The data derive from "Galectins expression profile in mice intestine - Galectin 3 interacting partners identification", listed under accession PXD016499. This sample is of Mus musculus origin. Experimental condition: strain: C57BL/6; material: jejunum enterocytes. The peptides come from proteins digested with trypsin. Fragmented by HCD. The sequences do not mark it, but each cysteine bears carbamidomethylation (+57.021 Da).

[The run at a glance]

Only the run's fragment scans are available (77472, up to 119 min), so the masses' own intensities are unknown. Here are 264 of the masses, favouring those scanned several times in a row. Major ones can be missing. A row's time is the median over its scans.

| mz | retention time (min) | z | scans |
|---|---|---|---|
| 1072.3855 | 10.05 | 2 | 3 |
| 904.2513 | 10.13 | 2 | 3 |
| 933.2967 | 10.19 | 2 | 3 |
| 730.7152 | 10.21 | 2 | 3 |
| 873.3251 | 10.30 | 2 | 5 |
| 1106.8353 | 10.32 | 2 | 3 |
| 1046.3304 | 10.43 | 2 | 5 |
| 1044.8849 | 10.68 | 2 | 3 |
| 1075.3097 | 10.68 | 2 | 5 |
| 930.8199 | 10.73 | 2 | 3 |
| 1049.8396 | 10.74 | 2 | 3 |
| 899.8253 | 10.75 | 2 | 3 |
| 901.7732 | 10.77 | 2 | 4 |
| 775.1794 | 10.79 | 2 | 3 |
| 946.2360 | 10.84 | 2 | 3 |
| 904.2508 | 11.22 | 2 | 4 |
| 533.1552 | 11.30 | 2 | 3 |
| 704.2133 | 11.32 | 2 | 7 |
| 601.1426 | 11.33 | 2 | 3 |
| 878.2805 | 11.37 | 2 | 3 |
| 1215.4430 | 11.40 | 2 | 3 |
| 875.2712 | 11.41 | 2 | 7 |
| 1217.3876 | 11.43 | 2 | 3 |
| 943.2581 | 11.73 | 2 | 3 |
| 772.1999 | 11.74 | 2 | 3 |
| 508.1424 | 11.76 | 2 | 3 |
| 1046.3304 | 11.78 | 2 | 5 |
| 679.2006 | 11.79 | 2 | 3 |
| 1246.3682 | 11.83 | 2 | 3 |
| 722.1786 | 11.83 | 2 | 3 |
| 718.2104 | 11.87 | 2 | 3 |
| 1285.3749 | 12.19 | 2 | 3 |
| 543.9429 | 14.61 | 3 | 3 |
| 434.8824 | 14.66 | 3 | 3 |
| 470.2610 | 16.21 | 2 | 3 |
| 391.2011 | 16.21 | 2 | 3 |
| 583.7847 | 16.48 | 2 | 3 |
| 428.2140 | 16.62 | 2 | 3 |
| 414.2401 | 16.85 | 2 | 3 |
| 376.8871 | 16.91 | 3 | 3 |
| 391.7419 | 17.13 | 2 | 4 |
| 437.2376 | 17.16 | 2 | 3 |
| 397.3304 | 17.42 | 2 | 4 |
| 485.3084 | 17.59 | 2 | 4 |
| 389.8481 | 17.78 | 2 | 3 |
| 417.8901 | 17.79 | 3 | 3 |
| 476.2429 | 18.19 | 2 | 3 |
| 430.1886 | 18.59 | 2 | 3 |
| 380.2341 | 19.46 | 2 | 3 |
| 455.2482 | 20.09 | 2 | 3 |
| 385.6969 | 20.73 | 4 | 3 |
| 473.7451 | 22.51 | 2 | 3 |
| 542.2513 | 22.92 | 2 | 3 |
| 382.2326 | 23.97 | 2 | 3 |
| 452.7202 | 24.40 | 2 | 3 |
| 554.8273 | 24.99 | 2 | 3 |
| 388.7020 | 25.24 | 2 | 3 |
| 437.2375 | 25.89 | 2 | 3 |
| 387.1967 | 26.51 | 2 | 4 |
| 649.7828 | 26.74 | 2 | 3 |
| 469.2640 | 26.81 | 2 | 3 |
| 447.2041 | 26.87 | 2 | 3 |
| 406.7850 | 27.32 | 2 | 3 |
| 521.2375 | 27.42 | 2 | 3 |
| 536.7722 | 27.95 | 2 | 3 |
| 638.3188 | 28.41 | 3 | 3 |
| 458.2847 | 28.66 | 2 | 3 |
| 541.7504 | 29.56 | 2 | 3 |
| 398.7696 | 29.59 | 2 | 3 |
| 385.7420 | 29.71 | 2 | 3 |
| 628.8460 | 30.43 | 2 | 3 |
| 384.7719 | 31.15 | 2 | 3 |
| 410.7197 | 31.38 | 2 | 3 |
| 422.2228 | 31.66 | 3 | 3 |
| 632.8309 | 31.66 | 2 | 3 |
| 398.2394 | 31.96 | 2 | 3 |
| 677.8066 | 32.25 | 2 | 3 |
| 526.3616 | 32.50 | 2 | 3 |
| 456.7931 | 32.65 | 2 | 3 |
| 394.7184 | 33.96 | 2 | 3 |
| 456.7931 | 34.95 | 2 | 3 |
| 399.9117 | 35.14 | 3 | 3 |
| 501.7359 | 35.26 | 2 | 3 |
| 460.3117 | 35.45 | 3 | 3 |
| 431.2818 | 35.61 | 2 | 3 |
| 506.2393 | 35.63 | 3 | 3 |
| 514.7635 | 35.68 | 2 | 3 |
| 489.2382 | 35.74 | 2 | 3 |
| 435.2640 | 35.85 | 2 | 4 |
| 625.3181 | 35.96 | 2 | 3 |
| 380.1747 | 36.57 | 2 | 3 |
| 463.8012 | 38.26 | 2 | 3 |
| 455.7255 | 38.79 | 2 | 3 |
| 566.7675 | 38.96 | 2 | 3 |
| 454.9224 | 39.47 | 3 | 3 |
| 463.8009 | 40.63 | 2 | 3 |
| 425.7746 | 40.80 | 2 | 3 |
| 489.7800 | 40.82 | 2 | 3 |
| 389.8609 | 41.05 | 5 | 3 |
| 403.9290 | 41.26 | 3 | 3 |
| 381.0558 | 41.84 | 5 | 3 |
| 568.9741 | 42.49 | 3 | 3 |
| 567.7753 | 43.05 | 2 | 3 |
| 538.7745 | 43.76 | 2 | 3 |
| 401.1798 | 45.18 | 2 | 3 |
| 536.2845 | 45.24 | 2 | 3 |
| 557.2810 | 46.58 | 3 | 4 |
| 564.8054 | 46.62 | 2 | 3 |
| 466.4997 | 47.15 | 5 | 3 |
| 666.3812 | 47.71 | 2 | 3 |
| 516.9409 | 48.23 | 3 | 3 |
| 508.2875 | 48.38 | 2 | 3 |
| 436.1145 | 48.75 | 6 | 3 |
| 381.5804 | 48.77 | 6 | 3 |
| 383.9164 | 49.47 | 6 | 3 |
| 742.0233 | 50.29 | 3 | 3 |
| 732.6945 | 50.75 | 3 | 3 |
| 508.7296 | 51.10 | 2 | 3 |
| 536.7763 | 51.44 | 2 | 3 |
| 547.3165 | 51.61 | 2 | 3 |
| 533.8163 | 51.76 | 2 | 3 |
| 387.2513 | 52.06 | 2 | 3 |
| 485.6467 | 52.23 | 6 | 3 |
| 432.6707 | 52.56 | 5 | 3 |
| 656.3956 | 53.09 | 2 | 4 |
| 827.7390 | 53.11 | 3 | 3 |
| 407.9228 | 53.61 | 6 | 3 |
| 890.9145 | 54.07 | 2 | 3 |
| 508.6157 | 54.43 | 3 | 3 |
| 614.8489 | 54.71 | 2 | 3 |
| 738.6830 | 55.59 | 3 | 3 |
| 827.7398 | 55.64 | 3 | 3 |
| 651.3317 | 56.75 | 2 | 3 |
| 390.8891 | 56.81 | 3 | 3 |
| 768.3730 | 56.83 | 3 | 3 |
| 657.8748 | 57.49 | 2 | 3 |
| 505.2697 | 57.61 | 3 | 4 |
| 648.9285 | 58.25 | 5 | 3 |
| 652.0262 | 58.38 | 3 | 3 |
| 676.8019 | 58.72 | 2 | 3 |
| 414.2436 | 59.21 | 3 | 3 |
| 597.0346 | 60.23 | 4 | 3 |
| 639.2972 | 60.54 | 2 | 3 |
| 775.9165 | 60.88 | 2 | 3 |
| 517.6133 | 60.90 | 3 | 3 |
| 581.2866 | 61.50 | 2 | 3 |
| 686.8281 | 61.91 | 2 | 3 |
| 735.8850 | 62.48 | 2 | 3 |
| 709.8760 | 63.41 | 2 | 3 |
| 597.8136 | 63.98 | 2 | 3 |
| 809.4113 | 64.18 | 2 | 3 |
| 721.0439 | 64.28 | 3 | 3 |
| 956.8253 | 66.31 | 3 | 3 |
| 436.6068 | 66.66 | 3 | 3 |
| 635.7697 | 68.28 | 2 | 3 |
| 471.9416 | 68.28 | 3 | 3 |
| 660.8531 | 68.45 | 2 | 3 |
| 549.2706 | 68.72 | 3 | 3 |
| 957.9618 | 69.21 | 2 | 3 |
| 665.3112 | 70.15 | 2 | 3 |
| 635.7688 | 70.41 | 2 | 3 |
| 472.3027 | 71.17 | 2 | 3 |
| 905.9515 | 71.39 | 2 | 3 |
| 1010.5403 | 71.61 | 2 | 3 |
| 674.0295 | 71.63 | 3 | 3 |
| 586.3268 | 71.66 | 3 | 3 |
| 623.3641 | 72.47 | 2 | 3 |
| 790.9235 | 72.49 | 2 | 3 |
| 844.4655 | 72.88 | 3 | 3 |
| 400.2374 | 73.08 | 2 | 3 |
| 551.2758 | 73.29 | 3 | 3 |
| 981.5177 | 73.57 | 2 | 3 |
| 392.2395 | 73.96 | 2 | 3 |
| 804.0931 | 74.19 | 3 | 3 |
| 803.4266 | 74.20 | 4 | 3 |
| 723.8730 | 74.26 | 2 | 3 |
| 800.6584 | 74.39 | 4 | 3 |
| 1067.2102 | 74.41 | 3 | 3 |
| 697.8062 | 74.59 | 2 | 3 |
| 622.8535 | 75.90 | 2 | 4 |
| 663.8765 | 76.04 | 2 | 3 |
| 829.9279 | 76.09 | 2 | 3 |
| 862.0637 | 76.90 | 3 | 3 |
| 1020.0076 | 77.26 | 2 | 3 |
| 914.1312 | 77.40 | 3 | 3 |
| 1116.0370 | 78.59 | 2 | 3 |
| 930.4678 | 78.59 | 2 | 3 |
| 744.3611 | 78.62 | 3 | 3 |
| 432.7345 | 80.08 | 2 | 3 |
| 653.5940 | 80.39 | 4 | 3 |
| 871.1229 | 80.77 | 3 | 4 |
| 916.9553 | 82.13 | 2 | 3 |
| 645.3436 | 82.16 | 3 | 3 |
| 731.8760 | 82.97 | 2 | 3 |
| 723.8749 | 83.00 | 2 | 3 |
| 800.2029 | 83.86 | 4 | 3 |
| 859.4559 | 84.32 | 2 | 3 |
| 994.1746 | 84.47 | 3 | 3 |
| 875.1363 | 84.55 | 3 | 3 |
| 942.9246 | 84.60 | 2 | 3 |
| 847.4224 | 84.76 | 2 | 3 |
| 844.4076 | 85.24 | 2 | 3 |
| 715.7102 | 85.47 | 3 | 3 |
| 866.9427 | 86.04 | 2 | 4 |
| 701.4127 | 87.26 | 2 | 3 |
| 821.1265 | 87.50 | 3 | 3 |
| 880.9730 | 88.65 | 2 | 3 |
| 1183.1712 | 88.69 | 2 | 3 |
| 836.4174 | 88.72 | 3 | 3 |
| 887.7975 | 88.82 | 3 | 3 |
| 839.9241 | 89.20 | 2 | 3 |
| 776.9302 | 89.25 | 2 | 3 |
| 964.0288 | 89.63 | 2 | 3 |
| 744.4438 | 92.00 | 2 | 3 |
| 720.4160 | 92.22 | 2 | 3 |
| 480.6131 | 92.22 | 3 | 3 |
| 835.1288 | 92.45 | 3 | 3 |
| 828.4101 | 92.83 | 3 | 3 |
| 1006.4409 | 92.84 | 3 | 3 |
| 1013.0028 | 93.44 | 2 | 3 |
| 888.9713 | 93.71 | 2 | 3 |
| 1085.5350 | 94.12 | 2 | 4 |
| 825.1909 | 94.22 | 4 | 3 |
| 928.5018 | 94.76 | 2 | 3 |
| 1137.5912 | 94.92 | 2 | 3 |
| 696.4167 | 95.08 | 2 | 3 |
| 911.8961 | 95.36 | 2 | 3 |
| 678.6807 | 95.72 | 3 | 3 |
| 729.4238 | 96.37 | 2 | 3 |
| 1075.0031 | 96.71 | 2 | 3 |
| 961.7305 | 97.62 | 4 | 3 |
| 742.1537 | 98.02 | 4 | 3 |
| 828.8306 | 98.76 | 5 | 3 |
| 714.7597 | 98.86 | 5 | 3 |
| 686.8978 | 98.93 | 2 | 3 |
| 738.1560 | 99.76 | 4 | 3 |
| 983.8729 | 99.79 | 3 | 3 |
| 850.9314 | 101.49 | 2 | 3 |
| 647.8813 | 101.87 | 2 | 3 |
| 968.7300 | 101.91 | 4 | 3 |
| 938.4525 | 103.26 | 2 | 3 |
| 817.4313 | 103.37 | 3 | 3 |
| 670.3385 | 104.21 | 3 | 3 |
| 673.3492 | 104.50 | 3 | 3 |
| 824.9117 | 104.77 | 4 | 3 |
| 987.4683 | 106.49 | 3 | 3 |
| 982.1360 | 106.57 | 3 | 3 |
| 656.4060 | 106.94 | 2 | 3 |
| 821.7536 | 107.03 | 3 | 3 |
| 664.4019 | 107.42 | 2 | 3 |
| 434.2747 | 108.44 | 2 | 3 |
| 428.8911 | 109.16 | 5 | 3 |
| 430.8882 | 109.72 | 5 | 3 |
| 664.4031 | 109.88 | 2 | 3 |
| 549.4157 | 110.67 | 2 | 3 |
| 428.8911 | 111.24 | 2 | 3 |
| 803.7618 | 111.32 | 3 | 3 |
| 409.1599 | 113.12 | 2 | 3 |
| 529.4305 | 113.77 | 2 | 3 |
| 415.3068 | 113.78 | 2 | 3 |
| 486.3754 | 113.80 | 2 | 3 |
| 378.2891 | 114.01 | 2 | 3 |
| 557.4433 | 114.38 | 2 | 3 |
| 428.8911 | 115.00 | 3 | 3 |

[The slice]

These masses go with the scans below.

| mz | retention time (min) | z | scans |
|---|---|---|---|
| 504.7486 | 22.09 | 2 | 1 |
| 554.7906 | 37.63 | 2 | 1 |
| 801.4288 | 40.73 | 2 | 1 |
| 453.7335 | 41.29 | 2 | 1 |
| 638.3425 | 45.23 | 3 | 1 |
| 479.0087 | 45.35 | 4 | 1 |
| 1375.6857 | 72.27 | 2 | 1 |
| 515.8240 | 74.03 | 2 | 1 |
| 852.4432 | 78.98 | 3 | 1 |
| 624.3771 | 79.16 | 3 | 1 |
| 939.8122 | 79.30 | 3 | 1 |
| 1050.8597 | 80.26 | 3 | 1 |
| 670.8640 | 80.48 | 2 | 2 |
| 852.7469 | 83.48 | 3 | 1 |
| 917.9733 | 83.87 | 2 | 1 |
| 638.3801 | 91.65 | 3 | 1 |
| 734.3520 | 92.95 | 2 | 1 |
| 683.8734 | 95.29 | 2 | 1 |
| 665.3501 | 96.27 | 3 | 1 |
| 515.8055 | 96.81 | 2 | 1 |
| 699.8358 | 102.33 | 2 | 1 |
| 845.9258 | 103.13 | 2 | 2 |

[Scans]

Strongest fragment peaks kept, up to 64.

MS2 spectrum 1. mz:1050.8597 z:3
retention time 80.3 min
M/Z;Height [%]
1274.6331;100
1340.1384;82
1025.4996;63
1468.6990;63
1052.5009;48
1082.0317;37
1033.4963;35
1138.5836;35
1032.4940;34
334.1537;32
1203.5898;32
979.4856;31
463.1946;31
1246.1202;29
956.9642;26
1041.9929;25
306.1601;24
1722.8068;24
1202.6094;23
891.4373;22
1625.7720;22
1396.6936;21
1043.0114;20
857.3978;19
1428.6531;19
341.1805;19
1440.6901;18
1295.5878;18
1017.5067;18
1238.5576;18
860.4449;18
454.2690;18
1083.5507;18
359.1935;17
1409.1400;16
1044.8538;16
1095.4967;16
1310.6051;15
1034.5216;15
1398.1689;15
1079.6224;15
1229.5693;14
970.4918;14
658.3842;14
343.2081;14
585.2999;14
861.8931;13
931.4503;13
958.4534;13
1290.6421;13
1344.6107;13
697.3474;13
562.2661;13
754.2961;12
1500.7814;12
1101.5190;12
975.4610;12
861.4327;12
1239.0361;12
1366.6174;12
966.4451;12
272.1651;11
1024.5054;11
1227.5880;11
Best match: TLGSLMGSQLLHMRPGELQMLCPQEAPR
Match confidence: 99%
Runners-up: none
Peaks accounted for:
272.17,b3
341.18,b4-18
343.21,y3
359.19,b4
454.27,b5-18
585.30,b6-18
857.40,y7
891.44,y15^2
956.96,y16^2
970.49,y8
979.49,y26^3
1025.50,y17^2
1044.85,parent-18^3
1082.03,y18^2
1101.52,y9
1138.58,y19^2
1202.61,y20^2
1227.59,b22^2
1229.57,y10
1246.12,y21^2
1274.63,y22^2
1340.14,y23^2
1396.69,y24^2
1468.70,y26^2
1625.77,y14

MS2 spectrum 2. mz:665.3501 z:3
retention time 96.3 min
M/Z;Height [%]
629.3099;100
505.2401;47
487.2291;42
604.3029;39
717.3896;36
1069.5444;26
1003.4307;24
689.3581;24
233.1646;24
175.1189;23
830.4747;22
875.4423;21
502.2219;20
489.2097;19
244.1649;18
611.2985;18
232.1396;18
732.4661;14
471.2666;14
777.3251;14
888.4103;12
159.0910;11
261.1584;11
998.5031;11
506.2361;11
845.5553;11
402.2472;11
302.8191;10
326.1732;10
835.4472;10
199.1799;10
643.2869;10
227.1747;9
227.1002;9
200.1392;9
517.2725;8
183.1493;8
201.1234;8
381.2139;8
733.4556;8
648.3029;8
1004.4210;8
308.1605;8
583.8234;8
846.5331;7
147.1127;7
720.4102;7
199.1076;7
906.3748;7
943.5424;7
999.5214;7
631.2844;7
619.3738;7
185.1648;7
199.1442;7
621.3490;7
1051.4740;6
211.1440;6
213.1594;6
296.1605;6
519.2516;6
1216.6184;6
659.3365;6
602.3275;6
Best match: VCLDLSAEYLILSDVQR
Match confidence: 98%
Runners-up: none
Peaks accounted for:
175.12,y1
402.25,y3
517.27,y4
604.30,y5
659.34,parent-18^3
717.39,y6
830.47,y7
888.41,b8
943.54,y8
1051.47,b9
Likely interfering peptide: LFAYDVFWLR (2+, m/z 665.35): b2 261.16, y4 621.35, y6 835.45, y7 998.50, y8 1069.54, y9 1216.62

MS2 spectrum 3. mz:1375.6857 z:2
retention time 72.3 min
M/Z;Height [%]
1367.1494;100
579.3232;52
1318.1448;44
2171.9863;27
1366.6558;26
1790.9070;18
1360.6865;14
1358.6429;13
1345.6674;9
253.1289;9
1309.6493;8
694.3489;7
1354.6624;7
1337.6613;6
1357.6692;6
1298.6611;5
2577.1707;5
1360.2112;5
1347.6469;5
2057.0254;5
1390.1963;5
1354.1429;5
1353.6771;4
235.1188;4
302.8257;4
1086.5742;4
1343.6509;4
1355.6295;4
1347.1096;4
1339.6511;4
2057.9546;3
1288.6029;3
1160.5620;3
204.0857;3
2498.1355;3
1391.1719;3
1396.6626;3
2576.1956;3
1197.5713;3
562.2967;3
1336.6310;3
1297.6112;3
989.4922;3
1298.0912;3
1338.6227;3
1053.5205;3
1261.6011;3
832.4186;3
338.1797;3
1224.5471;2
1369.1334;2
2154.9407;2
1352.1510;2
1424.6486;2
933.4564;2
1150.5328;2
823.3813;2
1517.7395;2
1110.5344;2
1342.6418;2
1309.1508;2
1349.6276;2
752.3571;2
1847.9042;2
Best match: DLQSSNQLSNHISSLFREDQIYR
Match confidence: 90%
Runners-up: none
Peaks accounted for:
338.18,y2
562.30,y4-17
579.32,y4
694.35,y5
823.38,y6
832.42,y13^2
989.49,y16^2
1053.52,y17^2
1110.53,y18^2
1150.53,b20^2
1197.57,y20^2
1224.55,b11
1261.60,y21^2
1288.60,b22^2
1309.15,y22-18^2
1309.65,y10-17
1318.14,y22^2
1366.66,parent-18^2
1367.15,parent-17^2
1396.66,y11-17
1424.65,b13
1847.90,y15-17
2154.94,b19-17
2171.99,b19
2576.20,b22

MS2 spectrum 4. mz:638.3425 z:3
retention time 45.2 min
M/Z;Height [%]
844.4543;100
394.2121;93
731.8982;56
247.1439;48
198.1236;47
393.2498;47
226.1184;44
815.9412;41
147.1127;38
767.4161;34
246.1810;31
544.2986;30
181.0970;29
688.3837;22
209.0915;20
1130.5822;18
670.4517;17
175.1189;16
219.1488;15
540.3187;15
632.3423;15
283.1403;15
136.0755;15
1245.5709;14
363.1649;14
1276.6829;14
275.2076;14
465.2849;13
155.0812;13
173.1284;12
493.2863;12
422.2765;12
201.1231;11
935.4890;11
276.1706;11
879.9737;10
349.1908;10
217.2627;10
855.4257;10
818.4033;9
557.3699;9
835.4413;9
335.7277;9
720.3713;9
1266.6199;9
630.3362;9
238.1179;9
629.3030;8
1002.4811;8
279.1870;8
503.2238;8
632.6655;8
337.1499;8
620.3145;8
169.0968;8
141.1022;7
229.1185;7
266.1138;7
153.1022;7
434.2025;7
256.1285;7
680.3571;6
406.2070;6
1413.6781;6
Best match: (+26.02)-QAGPASVPLRTEEEFKK
Match confidence: 80%
Runners-up: none
Peaks accounted for:
141.10,internal PA-28
147.11,y1
155.08,b1
169.10,internal PA
198.12,a2
209.09,b2-17
226.12,b2
238.12,internal PAS-18
256.13,internal PAS
266.11,b3-17
275.21,y2
276.17,internal FK
283.14,b3
363.16,b4-17
422.28,y3
434.20,b5-17
493.29,b10-18^2
544.30,b11-17^2
630.34,y10-17^2
632.34,parent-18^3
632.67,parent-17^3
680.36,y5
688.38,y11^2
731.90,y12^2
767.42,y13^2
815.94,y14^2
835.44,y15-18^2
844.45,y15^2
879.97,y16^2
1276.68,y10

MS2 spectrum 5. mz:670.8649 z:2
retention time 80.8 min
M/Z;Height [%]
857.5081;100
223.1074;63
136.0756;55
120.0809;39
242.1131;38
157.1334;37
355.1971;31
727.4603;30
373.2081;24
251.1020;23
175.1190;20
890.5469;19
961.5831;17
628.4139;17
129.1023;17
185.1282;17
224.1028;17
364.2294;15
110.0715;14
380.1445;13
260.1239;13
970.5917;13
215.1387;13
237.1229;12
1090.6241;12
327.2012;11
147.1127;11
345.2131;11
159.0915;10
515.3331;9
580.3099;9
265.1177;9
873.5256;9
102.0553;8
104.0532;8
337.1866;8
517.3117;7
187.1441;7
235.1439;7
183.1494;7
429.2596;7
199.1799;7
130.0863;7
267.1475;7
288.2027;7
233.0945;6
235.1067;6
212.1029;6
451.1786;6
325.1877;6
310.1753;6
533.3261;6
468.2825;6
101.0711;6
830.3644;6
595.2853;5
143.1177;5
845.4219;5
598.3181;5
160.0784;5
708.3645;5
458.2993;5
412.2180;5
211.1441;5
Best match: SYEAYVLNIIR
Match confidence: 99%
Runners-up: none
Peaks accounted for:
102.06,E immonium
136.08,Y immonium
175.12,y1
223.11,a2
233.09,b2-18
251.10,b2
288.20,y2
327.20,internal VLN
380.14,b3
451.18,b4
515.33,y4
628.41,y5
873.53,y7-17
890.55,y7
961.58,y8
1090.62,y9

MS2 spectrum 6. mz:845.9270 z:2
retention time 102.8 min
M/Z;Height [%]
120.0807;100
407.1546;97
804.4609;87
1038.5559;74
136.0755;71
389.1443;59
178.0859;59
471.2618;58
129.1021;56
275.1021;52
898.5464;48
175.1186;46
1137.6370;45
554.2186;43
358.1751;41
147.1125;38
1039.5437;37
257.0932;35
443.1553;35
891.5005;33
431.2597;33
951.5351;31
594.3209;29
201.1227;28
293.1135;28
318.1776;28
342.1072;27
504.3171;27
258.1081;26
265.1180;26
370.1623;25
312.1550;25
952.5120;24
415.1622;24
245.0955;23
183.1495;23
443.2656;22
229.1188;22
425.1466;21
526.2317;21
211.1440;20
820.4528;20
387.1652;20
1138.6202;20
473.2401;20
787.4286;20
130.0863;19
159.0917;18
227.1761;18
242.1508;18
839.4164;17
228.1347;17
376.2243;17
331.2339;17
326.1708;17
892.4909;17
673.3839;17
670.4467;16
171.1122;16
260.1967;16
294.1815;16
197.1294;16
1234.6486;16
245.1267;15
Best match: (+42.01)-YSNFVSFPLYLNGK
Match confidence: 90%
Runners-up: none
Peaks accounted for:
120.08,F immonium
129.10,y1-18
130.09,y1-17
136.08,Y immonium
147.11,y1
178.09,a1
183.15,internal PL-28
211.14,internal PL
228.13,internal LN
245.13,internal FP
265.12,a2
275.10,b2-18
293.11,b2
318.18,y3
389.14,b3-18
407.15,b3
431.26,y4
526.23,a4
554.22,b4
594.32,y5
787.43,y7-17
804.46,y7
951.54,y8
1038.56,y9
1137.64,y10

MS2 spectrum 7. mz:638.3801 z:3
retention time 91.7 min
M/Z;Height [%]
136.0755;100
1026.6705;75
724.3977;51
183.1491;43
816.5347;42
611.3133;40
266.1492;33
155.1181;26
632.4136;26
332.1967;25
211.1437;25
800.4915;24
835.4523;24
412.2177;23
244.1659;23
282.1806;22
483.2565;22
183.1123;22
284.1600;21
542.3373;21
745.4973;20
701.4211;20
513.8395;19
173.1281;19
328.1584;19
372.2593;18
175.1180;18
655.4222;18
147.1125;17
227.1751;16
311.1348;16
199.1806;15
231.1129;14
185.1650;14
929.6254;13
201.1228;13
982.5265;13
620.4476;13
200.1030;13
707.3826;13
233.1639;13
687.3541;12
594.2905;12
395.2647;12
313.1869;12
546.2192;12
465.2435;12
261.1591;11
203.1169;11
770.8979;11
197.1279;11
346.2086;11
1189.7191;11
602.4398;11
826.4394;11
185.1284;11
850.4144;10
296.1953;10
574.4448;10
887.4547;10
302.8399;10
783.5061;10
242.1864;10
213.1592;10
Best match: (+42.01)-LQQAQLYPIAIFIKPK
Match confidence: 90%
Runners-up: none
Peaks accounted for:
136.08,Y immonium
147.11,y1
183.15,internal PI-28
185.13,internal IA
200.10,internal QA
211.14,internal PI
233.16,internal IF-28
242.19,internal IK
244.17,y2
261.16,internal IF
266.15,b2-18
282.18,internal PIA
284.16,b2
313.19,internal AQL
328.16,internal QQA
332.20,internal AIF
372.26,y3
395.26,internal PIAI
412.22,b3
465.24,b4-18
483.26,b4
513.84,y9^2
542.34,internal PIAIF
594.29,b5-17
611.31,b5
632.41,y5
724.40,b6
745.50,y6
816.53,y7
887.45,b7
929.63,y8
1026.67,y9

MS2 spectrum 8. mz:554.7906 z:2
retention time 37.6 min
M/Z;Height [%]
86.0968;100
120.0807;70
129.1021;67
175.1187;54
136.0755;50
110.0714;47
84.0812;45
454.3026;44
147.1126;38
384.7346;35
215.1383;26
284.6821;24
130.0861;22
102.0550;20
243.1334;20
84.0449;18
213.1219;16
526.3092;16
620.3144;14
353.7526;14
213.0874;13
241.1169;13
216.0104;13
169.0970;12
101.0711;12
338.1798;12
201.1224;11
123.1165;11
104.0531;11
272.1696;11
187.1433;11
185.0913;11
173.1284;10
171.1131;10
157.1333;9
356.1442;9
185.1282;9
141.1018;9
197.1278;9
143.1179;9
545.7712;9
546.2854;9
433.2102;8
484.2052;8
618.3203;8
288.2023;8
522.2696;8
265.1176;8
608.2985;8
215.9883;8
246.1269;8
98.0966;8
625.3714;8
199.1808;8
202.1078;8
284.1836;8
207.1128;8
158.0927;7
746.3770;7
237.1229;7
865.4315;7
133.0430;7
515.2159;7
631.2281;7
Best match: (+26.02)-VDDQVTHIR
Match confidence: 65%
Runners-up: none
Peaks accounted for:
84.04,Q-17 immonium
86.10,L/I immonium
98.10,a1
101.07,Q immonium
110.07,H immonium
158.09,y1-17
175.12,y1
213.12,a2
241.12,b2
288.20,y2
338.18,internal VTH
356.14,b3
484.21,b4
526.31,y4
625.37,y5

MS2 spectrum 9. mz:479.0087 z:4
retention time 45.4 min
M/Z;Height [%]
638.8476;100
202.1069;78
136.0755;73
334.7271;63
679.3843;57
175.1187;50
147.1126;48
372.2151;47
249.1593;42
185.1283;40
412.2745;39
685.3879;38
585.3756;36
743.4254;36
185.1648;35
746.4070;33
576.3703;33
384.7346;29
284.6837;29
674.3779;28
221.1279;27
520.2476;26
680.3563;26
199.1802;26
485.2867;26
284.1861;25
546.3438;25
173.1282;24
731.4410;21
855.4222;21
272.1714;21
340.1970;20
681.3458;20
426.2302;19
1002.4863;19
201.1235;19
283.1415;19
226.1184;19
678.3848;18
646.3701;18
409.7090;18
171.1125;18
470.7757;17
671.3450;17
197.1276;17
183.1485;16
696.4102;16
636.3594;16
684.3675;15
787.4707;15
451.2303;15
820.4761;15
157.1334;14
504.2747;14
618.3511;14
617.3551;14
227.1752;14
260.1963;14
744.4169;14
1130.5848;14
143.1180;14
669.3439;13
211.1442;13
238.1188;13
Best match: (+26.02)-QAGPASVPLRTEEEFKK
Match confidence: 40%
Runners-up: none
Peaks accounted for:
147.11,y1
226.12,b2
283.14,b3
426.23,y10^3
451.23,b5
520.25,b6-18
638.85,y10^2
679.38,y11-18^2
680.36,y5

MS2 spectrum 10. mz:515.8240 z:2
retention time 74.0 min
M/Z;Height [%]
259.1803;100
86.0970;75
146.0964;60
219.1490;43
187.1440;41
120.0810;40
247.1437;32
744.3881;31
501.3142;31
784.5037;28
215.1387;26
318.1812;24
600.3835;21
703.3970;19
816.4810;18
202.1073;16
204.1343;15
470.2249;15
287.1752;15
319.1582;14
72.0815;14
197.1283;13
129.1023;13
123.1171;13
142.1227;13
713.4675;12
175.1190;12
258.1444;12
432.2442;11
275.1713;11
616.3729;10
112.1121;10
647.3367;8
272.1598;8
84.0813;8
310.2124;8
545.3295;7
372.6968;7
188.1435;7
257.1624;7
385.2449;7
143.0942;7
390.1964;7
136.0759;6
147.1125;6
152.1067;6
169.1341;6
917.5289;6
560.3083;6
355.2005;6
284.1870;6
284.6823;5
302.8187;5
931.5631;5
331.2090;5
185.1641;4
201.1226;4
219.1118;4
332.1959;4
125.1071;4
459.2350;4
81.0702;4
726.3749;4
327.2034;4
Best match: VFALVGLGVR
Match confidence: 99%
Runners-up: none
Peaks accounted for:
72.08,V immonium
86.10,L/I immonium
120.08,F immonium
175.12,y1
219.15,a2
247.14,b2
257.16,y2-17
318.18,b3
327.20,internal VGLG
331.21,y3
332.20,internal FAL
501.31,y5
600.38,y6
713.47,y7
784.50,y8
Likely interfering peptide: LTLSALLDGK (2+, m/z 515.81): y1 147.11, y2 204.13, b2 215.14, y4 432.24, y5 545.33, y7 703.40, y8 816.48, y9 917.53

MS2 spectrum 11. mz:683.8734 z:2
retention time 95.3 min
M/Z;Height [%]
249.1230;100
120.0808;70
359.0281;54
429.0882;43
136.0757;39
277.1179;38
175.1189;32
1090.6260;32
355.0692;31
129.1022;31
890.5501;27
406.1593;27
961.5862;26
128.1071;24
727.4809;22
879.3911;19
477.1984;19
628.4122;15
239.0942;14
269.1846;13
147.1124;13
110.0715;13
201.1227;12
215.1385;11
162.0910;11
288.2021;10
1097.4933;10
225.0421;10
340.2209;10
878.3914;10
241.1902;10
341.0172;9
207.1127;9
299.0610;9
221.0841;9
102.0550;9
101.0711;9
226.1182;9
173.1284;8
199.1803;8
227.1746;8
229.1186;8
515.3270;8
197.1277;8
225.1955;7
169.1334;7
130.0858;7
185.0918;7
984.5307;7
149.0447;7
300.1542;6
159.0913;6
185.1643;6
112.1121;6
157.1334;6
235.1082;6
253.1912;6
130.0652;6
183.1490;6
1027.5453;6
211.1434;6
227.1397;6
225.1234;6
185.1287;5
Compared with scan 5, this peptide measures about 26.02 Da heavier. Shared peaks include that scan's y1, y2, y4, y5, y7, y8 and y9. Shifted by that mass: scan 5's b2 to 277.12, b3 to 406.16, b4 to 477.20.
Best match: (+26.02)-SYEAYVLNIIR
Match confidence: 75%
Runners-up: none
Peaks accounted for:
102.06,E immonium
136.08,Y immonium
175.12,y1
249.12,a2
277.12,b2
288.20,y2
406.16,b3
477.20,b4
515.33,y4
628.41,y5
727.48,y6
890.55,y7
961.59,y8
1090.63,y9

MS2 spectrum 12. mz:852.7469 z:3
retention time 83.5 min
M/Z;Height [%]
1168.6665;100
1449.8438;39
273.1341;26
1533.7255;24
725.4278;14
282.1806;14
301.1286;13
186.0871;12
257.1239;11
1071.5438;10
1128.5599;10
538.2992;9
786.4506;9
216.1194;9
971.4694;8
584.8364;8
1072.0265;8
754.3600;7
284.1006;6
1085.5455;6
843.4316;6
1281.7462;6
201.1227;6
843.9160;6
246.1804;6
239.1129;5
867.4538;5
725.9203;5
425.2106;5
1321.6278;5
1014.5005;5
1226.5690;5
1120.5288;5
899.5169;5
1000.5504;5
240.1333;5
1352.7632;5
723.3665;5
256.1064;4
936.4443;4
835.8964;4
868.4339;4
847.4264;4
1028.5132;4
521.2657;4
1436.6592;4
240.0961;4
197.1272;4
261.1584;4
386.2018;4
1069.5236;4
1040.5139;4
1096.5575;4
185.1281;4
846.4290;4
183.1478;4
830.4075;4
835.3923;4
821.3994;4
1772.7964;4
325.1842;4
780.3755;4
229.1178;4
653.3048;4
Best match: NWNSLAVTHPGYMAFLTYDEVK
Match confidence: 99%
Runners-up: none
Peaks accounted for:
246.18,y2
273.13,a2
284.10,b2-17
301.13,b2
386.20,internal NSLA
653.30,y5
754.36,y6
835.90,y14^2
867.45,y7
868.43,b8-18
971.47,y17^2
1014.50,y8
1071.54,y19^2
1085.55,y9
1128.56,y20^2
1436.66,y12
1533.73,y13
Likely interfering peptide: NAAPALPATLGALEQLR (2+, m/z 853.48): b2 186.09, b3 257.12, b5 425.21, b6 538.30, y11 1168.67, y12 1281.75, y14 1449.84

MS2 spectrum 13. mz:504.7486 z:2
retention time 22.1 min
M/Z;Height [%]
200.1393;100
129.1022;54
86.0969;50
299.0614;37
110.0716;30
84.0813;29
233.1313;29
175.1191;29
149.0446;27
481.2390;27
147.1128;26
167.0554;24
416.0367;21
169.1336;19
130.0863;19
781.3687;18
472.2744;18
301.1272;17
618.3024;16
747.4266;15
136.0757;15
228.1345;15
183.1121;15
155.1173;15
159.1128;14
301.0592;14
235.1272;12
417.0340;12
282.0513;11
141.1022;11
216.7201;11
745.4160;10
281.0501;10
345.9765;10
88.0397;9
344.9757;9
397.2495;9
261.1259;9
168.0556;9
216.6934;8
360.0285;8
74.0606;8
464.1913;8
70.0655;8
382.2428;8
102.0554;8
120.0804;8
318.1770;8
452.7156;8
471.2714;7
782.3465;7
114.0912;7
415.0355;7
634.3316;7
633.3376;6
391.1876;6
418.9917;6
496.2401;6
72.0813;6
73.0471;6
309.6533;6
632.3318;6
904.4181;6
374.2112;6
Best match: NIYHYGNK
Match confidence: 99%
Runners-up: none
Peaks accounted for:
84.08,K-17 immonium
86.10,L/I immonium
110.07,H immonium
129.10,y1-18
130.09,y1-17
136.08,Y immonium
147.11,y1
200.14,a2
228.13,b2
309.65,y5^2
318.18,y3
391.19,y6^2
464.19,internal YHY
481.24,y4
496.24,parent-17^2
618.30,y5
781.37,y6

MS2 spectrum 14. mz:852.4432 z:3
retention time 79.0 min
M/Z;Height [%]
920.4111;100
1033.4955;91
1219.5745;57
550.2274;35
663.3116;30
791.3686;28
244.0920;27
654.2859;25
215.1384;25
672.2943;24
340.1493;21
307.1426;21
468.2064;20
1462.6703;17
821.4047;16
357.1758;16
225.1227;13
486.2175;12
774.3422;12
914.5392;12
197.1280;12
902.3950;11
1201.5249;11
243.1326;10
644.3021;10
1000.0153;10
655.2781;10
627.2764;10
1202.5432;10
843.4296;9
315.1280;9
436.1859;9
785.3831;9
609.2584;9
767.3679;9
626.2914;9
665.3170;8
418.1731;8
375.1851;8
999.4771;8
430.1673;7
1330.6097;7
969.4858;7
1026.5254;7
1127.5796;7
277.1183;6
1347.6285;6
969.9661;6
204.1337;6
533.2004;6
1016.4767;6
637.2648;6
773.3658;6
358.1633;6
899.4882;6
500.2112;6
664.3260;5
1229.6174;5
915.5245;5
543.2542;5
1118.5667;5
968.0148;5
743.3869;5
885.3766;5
Best match: not identified

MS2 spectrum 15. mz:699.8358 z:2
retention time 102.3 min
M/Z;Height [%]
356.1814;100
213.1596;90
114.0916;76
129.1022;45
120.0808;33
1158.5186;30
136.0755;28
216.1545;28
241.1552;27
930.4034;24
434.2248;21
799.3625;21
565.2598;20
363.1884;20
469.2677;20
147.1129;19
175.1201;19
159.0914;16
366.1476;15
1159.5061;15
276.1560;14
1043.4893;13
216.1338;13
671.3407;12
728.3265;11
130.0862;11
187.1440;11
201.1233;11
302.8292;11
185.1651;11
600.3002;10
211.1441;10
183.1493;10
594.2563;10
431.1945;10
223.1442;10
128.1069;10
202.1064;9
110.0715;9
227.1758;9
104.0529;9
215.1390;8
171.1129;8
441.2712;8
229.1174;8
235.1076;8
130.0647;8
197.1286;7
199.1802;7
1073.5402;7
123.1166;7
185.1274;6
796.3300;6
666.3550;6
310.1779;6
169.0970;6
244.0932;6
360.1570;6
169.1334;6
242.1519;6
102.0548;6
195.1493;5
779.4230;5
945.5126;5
Best match: (+42.01)-VVDLMAYMASKE
Match confidence: 90%
Runners-up: none
Peaks accounted for:
102.05,E immonium
104.05,M immonium
114.09,a1
136.08,Y immonium
201.12,internal DL-28
213.16,a2
216.13,internal SK
223.14,b2-18
229.12,internal DL
235.11,internal AY
241.16,b2
276.16,y2
356.18,b3
360.16,internal DLM
363.19,y3
366.15,internal MAY
431.19,internal DLMA
434.22,y4
441.27,a4
469.27,b4
565.26,y5
600.30,b5
671.34,b6
728.33,y6
799.36,y7
930.40,y8
1043.49,y9
1158.52,y10

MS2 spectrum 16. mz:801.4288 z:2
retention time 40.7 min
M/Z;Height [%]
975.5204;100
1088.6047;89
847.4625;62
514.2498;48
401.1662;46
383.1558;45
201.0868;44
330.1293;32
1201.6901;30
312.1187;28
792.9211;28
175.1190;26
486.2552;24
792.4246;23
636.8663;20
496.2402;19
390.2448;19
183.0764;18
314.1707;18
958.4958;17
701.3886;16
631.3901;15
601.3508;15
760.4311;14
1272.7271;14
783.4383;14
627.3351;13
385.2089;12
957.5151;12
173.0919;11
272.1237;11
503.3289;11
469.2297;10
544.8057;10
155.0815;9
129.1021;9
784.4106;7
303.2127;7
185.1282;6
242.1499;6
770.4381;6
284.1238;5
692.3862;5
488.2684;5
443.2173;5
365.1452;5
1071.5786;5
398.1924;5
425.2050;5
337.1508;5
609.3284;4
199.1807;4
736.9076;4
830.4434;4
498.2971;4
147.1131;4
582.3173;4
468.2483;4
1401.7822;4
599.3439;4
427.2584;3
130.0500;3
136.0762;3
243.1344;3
Best match: EAEALIQSEQLSKR
Match confidence: 99%
Runners-up: none
Peaks accounted for:
173.09,a2
175.12,y1
183.08,b2-18
185.13,internal AL
201.09,b2
242.15,internal IQ
272.12,internal AEA
303.21,y2
312.12,b3-18
314.17,internal EAL
330.13,b3
383.16,b4-18
385.21,internal AEAL
390.24,y3
401.17,b4
486.26,a5
488.27,y8^2
496.24,b5-18
503.33,y4
514.25,b5
544.81,y9^2
599.34,a6
601.35,y10^2
609.33,b6-18
627.34,b6
631.39,y5
636.87,y11^2
692.39,y12-18^2
701.39,y12^2
736.91,y13^2
760.43,y6
792.42,parent-18^2
792.92,parent-17^2
830.44,y7-17
847.46,y7
957.52,y8-18
958.50,y8-17
975.52,y8
1071.58,y9-17
1088.60,y9
1201.69,y10
1272.73,y11

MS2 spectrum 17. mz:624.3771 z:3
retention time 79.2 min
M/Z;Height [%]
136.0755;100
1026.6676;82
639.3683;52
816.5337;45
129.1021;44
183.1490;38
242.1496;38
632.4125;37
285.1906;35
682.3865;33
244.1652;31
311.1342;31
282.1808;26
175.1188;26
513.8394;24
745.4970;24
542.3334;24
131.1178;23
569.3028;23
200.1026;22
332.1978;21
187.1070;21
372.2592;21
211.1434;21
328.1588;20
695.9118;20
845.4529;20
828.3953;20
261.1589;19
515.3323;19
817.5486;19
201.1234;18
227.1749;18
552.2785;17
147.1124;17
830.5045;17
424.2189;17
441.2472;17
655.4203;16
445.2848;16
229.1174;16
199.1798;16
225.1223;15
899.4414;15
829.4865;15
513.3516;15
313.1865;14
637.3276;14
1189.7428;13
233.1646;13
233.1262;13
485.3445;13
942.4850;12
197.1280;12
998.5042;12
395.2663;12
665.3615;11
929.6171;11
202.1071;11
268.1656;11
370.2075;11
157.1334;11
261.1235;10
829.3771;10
Relative to scan 7, the neutral mass is about 42.01 Da lighter. The peaks in common include scan 7's y2, y3, y5, y6, y7, y8, y9 and y9^2. Moved by the same mass: that scan's b2 to 242.15, b3 to 370.21, b4 to 441.25, b5 to 569.30, b6 to 682.39.
Best match: LQQAQLYPIAIFIKPK
Match confidence: 99%
Runners-up: none
Peaks accounted for:
129.10,y1-18
136.08,Y immonium
147.11,y1
183.15,internal PI-28
200.10,internal QA
211.14,internal PI
225.12,b2-17
233.13,internal YP-28
233.16,internal IF-28
242.15,b2
244.17,y2
261.12,internal YP
261.16,internal IF
282.18,internal PIA
313.19,internal AQL
328.16,internal QQA
332.20,internal AIF
370.21,b3
372.26,y3
395.27,internal PIAI
424.22,b4-17
441.25,b4
485.34,y4
513.84,y9^2
542.33,internal PIAIF
552.28,b5-17
569.30,b5
632.41,y5
655.42,internal PIAIFI
665.36,b6-17
682.39,b6
745.50,y6
816.53,y7
845.45,b7
929.62,y8
1026.67,y9
1189.74,y10

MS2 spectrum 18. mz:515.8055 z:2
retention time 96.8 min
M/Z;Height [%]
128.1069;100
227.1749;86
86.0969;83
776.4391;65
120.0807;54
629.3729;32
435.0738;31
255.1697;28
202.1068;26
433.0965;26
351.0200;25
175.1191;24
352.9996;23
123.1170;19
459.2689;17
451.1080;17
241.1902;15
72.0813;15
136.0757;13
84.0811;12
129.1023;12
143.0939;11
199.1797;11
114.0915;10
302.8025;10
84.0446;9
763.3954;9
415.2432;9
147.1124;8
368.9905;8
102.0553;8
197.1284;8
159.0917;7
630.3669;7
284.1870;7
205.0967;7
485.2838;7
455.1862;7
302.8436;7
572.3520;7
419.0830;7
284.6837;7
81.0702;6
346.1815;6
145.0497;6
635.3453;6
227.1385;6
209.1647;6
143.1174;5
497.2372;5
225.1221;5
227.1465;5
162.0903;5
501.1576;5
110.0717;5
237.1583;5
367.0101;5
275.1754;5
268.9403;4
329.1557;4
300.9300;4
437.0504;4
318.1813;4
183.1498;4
Best match: (+42.01)-LVFGLLNGR
Match confidence: 75%
Runners-up: none
Peaks accounted for:
72.08,V immonium
86.10,L/I immonium
120.08,F immonium
128.11,a1
175.12,y1
205.10,internal FG
227.17,a2
237.16,b2-18
255.17,b2
318.18,internal FGL
329.16,y3-17
346.18,y3
459.27,b4
572.35,b5
629.37,y6
776.44,y7

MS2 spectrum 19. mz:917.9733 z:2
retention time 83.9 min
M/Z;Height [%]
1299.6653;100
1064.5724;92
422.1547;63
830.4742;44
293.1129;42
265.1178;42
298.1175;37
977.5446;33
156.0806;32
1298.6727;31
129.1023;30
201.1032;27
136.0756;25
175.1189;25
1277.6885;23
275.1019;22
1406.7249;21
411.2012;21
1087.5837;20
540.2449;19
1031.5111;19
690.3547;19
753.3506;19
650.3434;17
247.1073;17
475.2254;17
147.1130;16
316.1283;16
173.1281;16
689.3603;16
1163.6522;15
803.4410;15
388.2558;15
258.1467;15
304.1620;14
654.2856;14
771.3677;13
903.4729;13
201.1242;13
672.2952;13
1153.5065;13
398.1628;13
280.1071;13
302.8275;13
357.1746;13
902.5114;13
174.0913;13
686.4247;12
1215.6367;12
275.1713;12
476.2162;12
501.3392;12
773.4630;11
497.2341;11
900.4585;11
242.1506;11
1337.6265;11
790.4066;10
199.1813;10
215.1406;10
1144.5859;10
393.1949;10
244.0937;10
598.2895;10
Best match: (+42.01)-WSIENVSFGSGGALLQK
Match confidence: 85%
Runners-up: none
Peaks accounted for:
129.10,y1-18
147.11,y1
201.10,a1
242.15,internal GAL
258.15,y2-17
275.17,y2
298.12,b2-18
316.13,b2
357.17,internal IEN
388.26,y3
411.20,b3-18
501.34,y4
540.24,b4-18
654.29,b5-18
672.30,b5
686.42,y7
753.35,b6-18
771.37,b6
773.46,y8
830.47,y9
977.54,y10
1064.57,y11
1163.65,y12
1277.69,y13
1406.72,y14

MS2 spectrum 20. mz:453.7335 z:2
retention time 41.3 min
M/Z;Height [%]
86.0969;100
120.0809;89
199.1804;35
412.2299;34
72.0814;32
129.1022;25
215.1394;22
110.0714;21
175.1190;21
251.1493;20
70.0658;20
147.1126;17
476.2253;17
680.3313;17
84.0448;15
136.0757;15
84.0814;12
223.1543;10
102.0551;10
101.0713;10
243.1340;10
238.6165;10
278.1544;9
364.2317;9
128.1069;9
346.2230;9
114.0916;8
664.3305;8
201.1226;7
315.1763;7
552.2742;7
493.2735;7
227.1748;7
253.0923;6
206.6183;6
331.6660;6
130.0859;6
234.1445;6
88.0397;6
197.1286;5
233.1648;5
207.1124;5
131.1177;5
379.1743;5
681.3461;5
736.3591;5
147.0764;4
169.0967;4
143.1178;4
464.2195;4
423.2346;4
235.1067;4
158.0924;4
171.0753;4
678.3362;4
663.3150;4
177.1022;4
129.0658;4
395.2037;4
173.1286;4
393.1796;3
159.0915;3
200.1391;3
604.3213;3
Best match: LESIADMK
Match confidence: 99%
Runners-up: none
Peaks accounted for:
84.04,E-18 immonium
84.08,K-17 immonium
86.10,L/I immonium
88.04,D immonium
102.06,E immonium
129.10,y1-18
130.09,y1-17
147.11,y1
215.14,a2
243.13,b2
278.15,y2
393.18,y3
464.22,y4
664.33,y6
Likely interfering peptide: HLIEQDFPGM(+15.99)R (3+, m/z 453.56): y1 175.12, b2 251.15, b3 364.23, y3 379.17, y4 476.23, b4 493.27, b6 736.36

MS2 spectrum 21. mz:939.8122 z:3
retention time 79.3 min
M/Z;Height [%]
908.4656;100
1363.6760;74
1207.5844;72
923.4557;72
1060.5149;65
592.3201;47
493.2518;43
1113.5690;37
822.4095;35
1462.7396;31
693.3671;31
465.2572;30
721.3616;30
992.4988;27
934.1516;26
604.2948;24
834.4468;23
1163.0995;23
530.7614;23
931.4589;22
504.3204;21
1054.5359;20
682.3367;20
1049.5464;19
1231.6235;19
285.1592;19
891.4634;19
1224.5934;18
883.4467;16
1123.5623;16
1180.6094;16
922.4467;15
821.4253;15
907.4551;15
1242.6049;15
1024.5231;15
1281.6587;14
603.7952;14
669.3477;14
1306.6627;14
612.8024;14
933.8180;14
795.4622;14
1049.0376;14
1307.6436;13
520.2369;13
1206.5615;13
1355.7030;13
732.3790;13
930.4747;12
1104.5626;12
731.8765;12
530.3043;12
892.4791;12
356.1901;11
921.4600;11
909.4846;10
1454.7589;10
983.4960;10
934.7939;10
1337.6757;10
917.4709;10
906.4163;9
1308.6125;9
Best match: AVNAHVELGYSTLVGVFHTEYGALNR
Match confidence: 99%
Runners-up: none
Peaks accounted for:
285.16,b3
356.19,b4
465.26,a5
493.25,b5
530.30,y5
530.76,y9^2
592.32,b6
604.29,y10^2
612.80,b12-18^2
669.35,b13-18^2
682.34,y12^2
693.37,y6
721.36,b7
731.88,y13^2
732.38,y13^2+i
822.41,y7
834.45,b8
891.46,b9
923.46,y8
933.82,parent-18^3
934.15,parent-18^3+i
983.50,y18-18^2
992.50,y18^2
1049.04,y19^2
1049.55,y19^2+i
1054.54,b10
1060.51,y9
1104.56,y20-18^2
1113.57,y20^2
1123.56,b11-18
1163.10,y21^2
1207.58,y10
1224.59,b12-18
1231.62,y22^2
1242.60,b12
1306.66,y11
1337.68,b13-18
1355.70,b13
1363.68,y12
1454.76,b14
1462.74,y13

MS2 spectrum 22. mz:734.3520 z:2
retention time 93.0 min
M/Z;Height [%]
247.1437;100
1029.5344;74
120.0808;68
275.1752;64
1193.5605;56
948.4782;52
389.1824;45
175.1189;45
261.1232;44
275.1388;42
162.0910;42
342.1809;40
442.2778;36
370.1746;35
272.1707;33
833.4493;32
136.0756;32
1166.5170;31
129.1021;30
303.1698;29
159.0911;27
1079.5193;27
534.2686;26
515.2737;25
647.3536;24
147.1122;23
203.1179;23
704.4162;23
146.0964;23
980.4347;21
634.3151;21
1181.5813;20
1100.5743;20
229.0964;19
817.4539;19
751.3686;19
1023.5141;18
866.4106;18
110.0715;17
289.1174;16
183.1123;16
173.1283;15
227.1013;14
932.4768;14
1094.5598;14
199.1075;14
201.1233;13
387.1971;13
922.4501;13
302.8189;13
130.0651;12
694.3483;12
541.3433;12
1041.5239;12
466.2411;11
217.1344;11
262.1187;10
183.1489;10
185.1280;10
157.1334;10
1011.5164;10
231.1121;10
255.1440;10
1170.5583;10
Best match: (+26.02)-TFNMDEYVGLPR
Match confidence: 75%
Runners-up: none
Peaks accounted for:
120.08,F immonium
136.08,Y immonium
175.12,y1
247.14,a2
255.14,y2-17
272.17,y2
275.14,b2
389.18,b3
442.28,y4
541.34,y5
704.42,y6
833.45,y7
948.48,y8
1079.52,y9
1193.56,y10

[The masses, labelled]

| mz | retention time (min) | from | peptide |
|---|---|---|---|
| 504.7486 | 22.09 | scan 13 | NIYHYGNK |
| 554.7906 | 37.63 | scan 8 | (+26.02)-VDDQVTHIR (uncertain) |
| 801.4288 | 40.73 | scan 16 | EAEALIQSEQLSKR |
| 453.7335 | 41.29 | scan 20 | LESIADMK |
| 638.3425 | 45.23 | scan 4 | (+26.02)-QAGPASVPLRTEEEFKK (uncertain) |
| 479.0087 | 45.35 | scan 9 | (+26.02)-QAGPASVPLRTEEEFKK (only a guess) |
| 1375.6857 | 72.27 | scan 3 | DLQSSNQLSNHISSLFREDQIYR |
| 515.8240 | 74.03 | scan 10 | VFALVGLGVR |
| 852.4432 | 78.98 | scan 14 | unknown |
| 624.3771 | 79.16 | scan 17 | LQQAQLYPIAIFIKPK |
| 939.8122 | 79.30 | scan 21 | AVNAHVELGYSTLVGVFHTEYGALNR |
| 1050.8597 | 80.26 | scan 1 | TLGSLMGSQLLHMRPGELQMLCPQEAPR |
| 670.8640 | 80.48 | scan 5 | SYEAYVLNIIR |
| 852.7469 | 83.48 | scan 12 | NWNSLAVTHPGYMAFLTYDEVK |
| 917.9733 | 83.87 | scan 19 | (+42.01)-WSIENVSFGSGGALLQK |
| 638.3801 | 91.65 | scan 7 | (+42.01)-LQQAQLYPIAIFIKPK |
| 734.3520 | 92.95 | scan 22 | (+26.02)-TFNMDEYVGLPR (uncertain) |
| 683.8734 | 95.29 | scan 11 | (+26.02)-SYEAYVLNIIR (uncertain) |
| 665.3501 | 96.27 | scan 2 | VCLDLSAEYLILSDVQR |
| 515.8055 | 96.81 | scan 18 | (+42.01)-LVFGLLNGR (uncertain) |
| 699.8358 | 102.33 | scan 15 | (+42.01)-VVDLMAYMASKE |
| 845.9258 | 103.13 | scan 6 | (+42.01)-YSNFVSFPLYLNGK |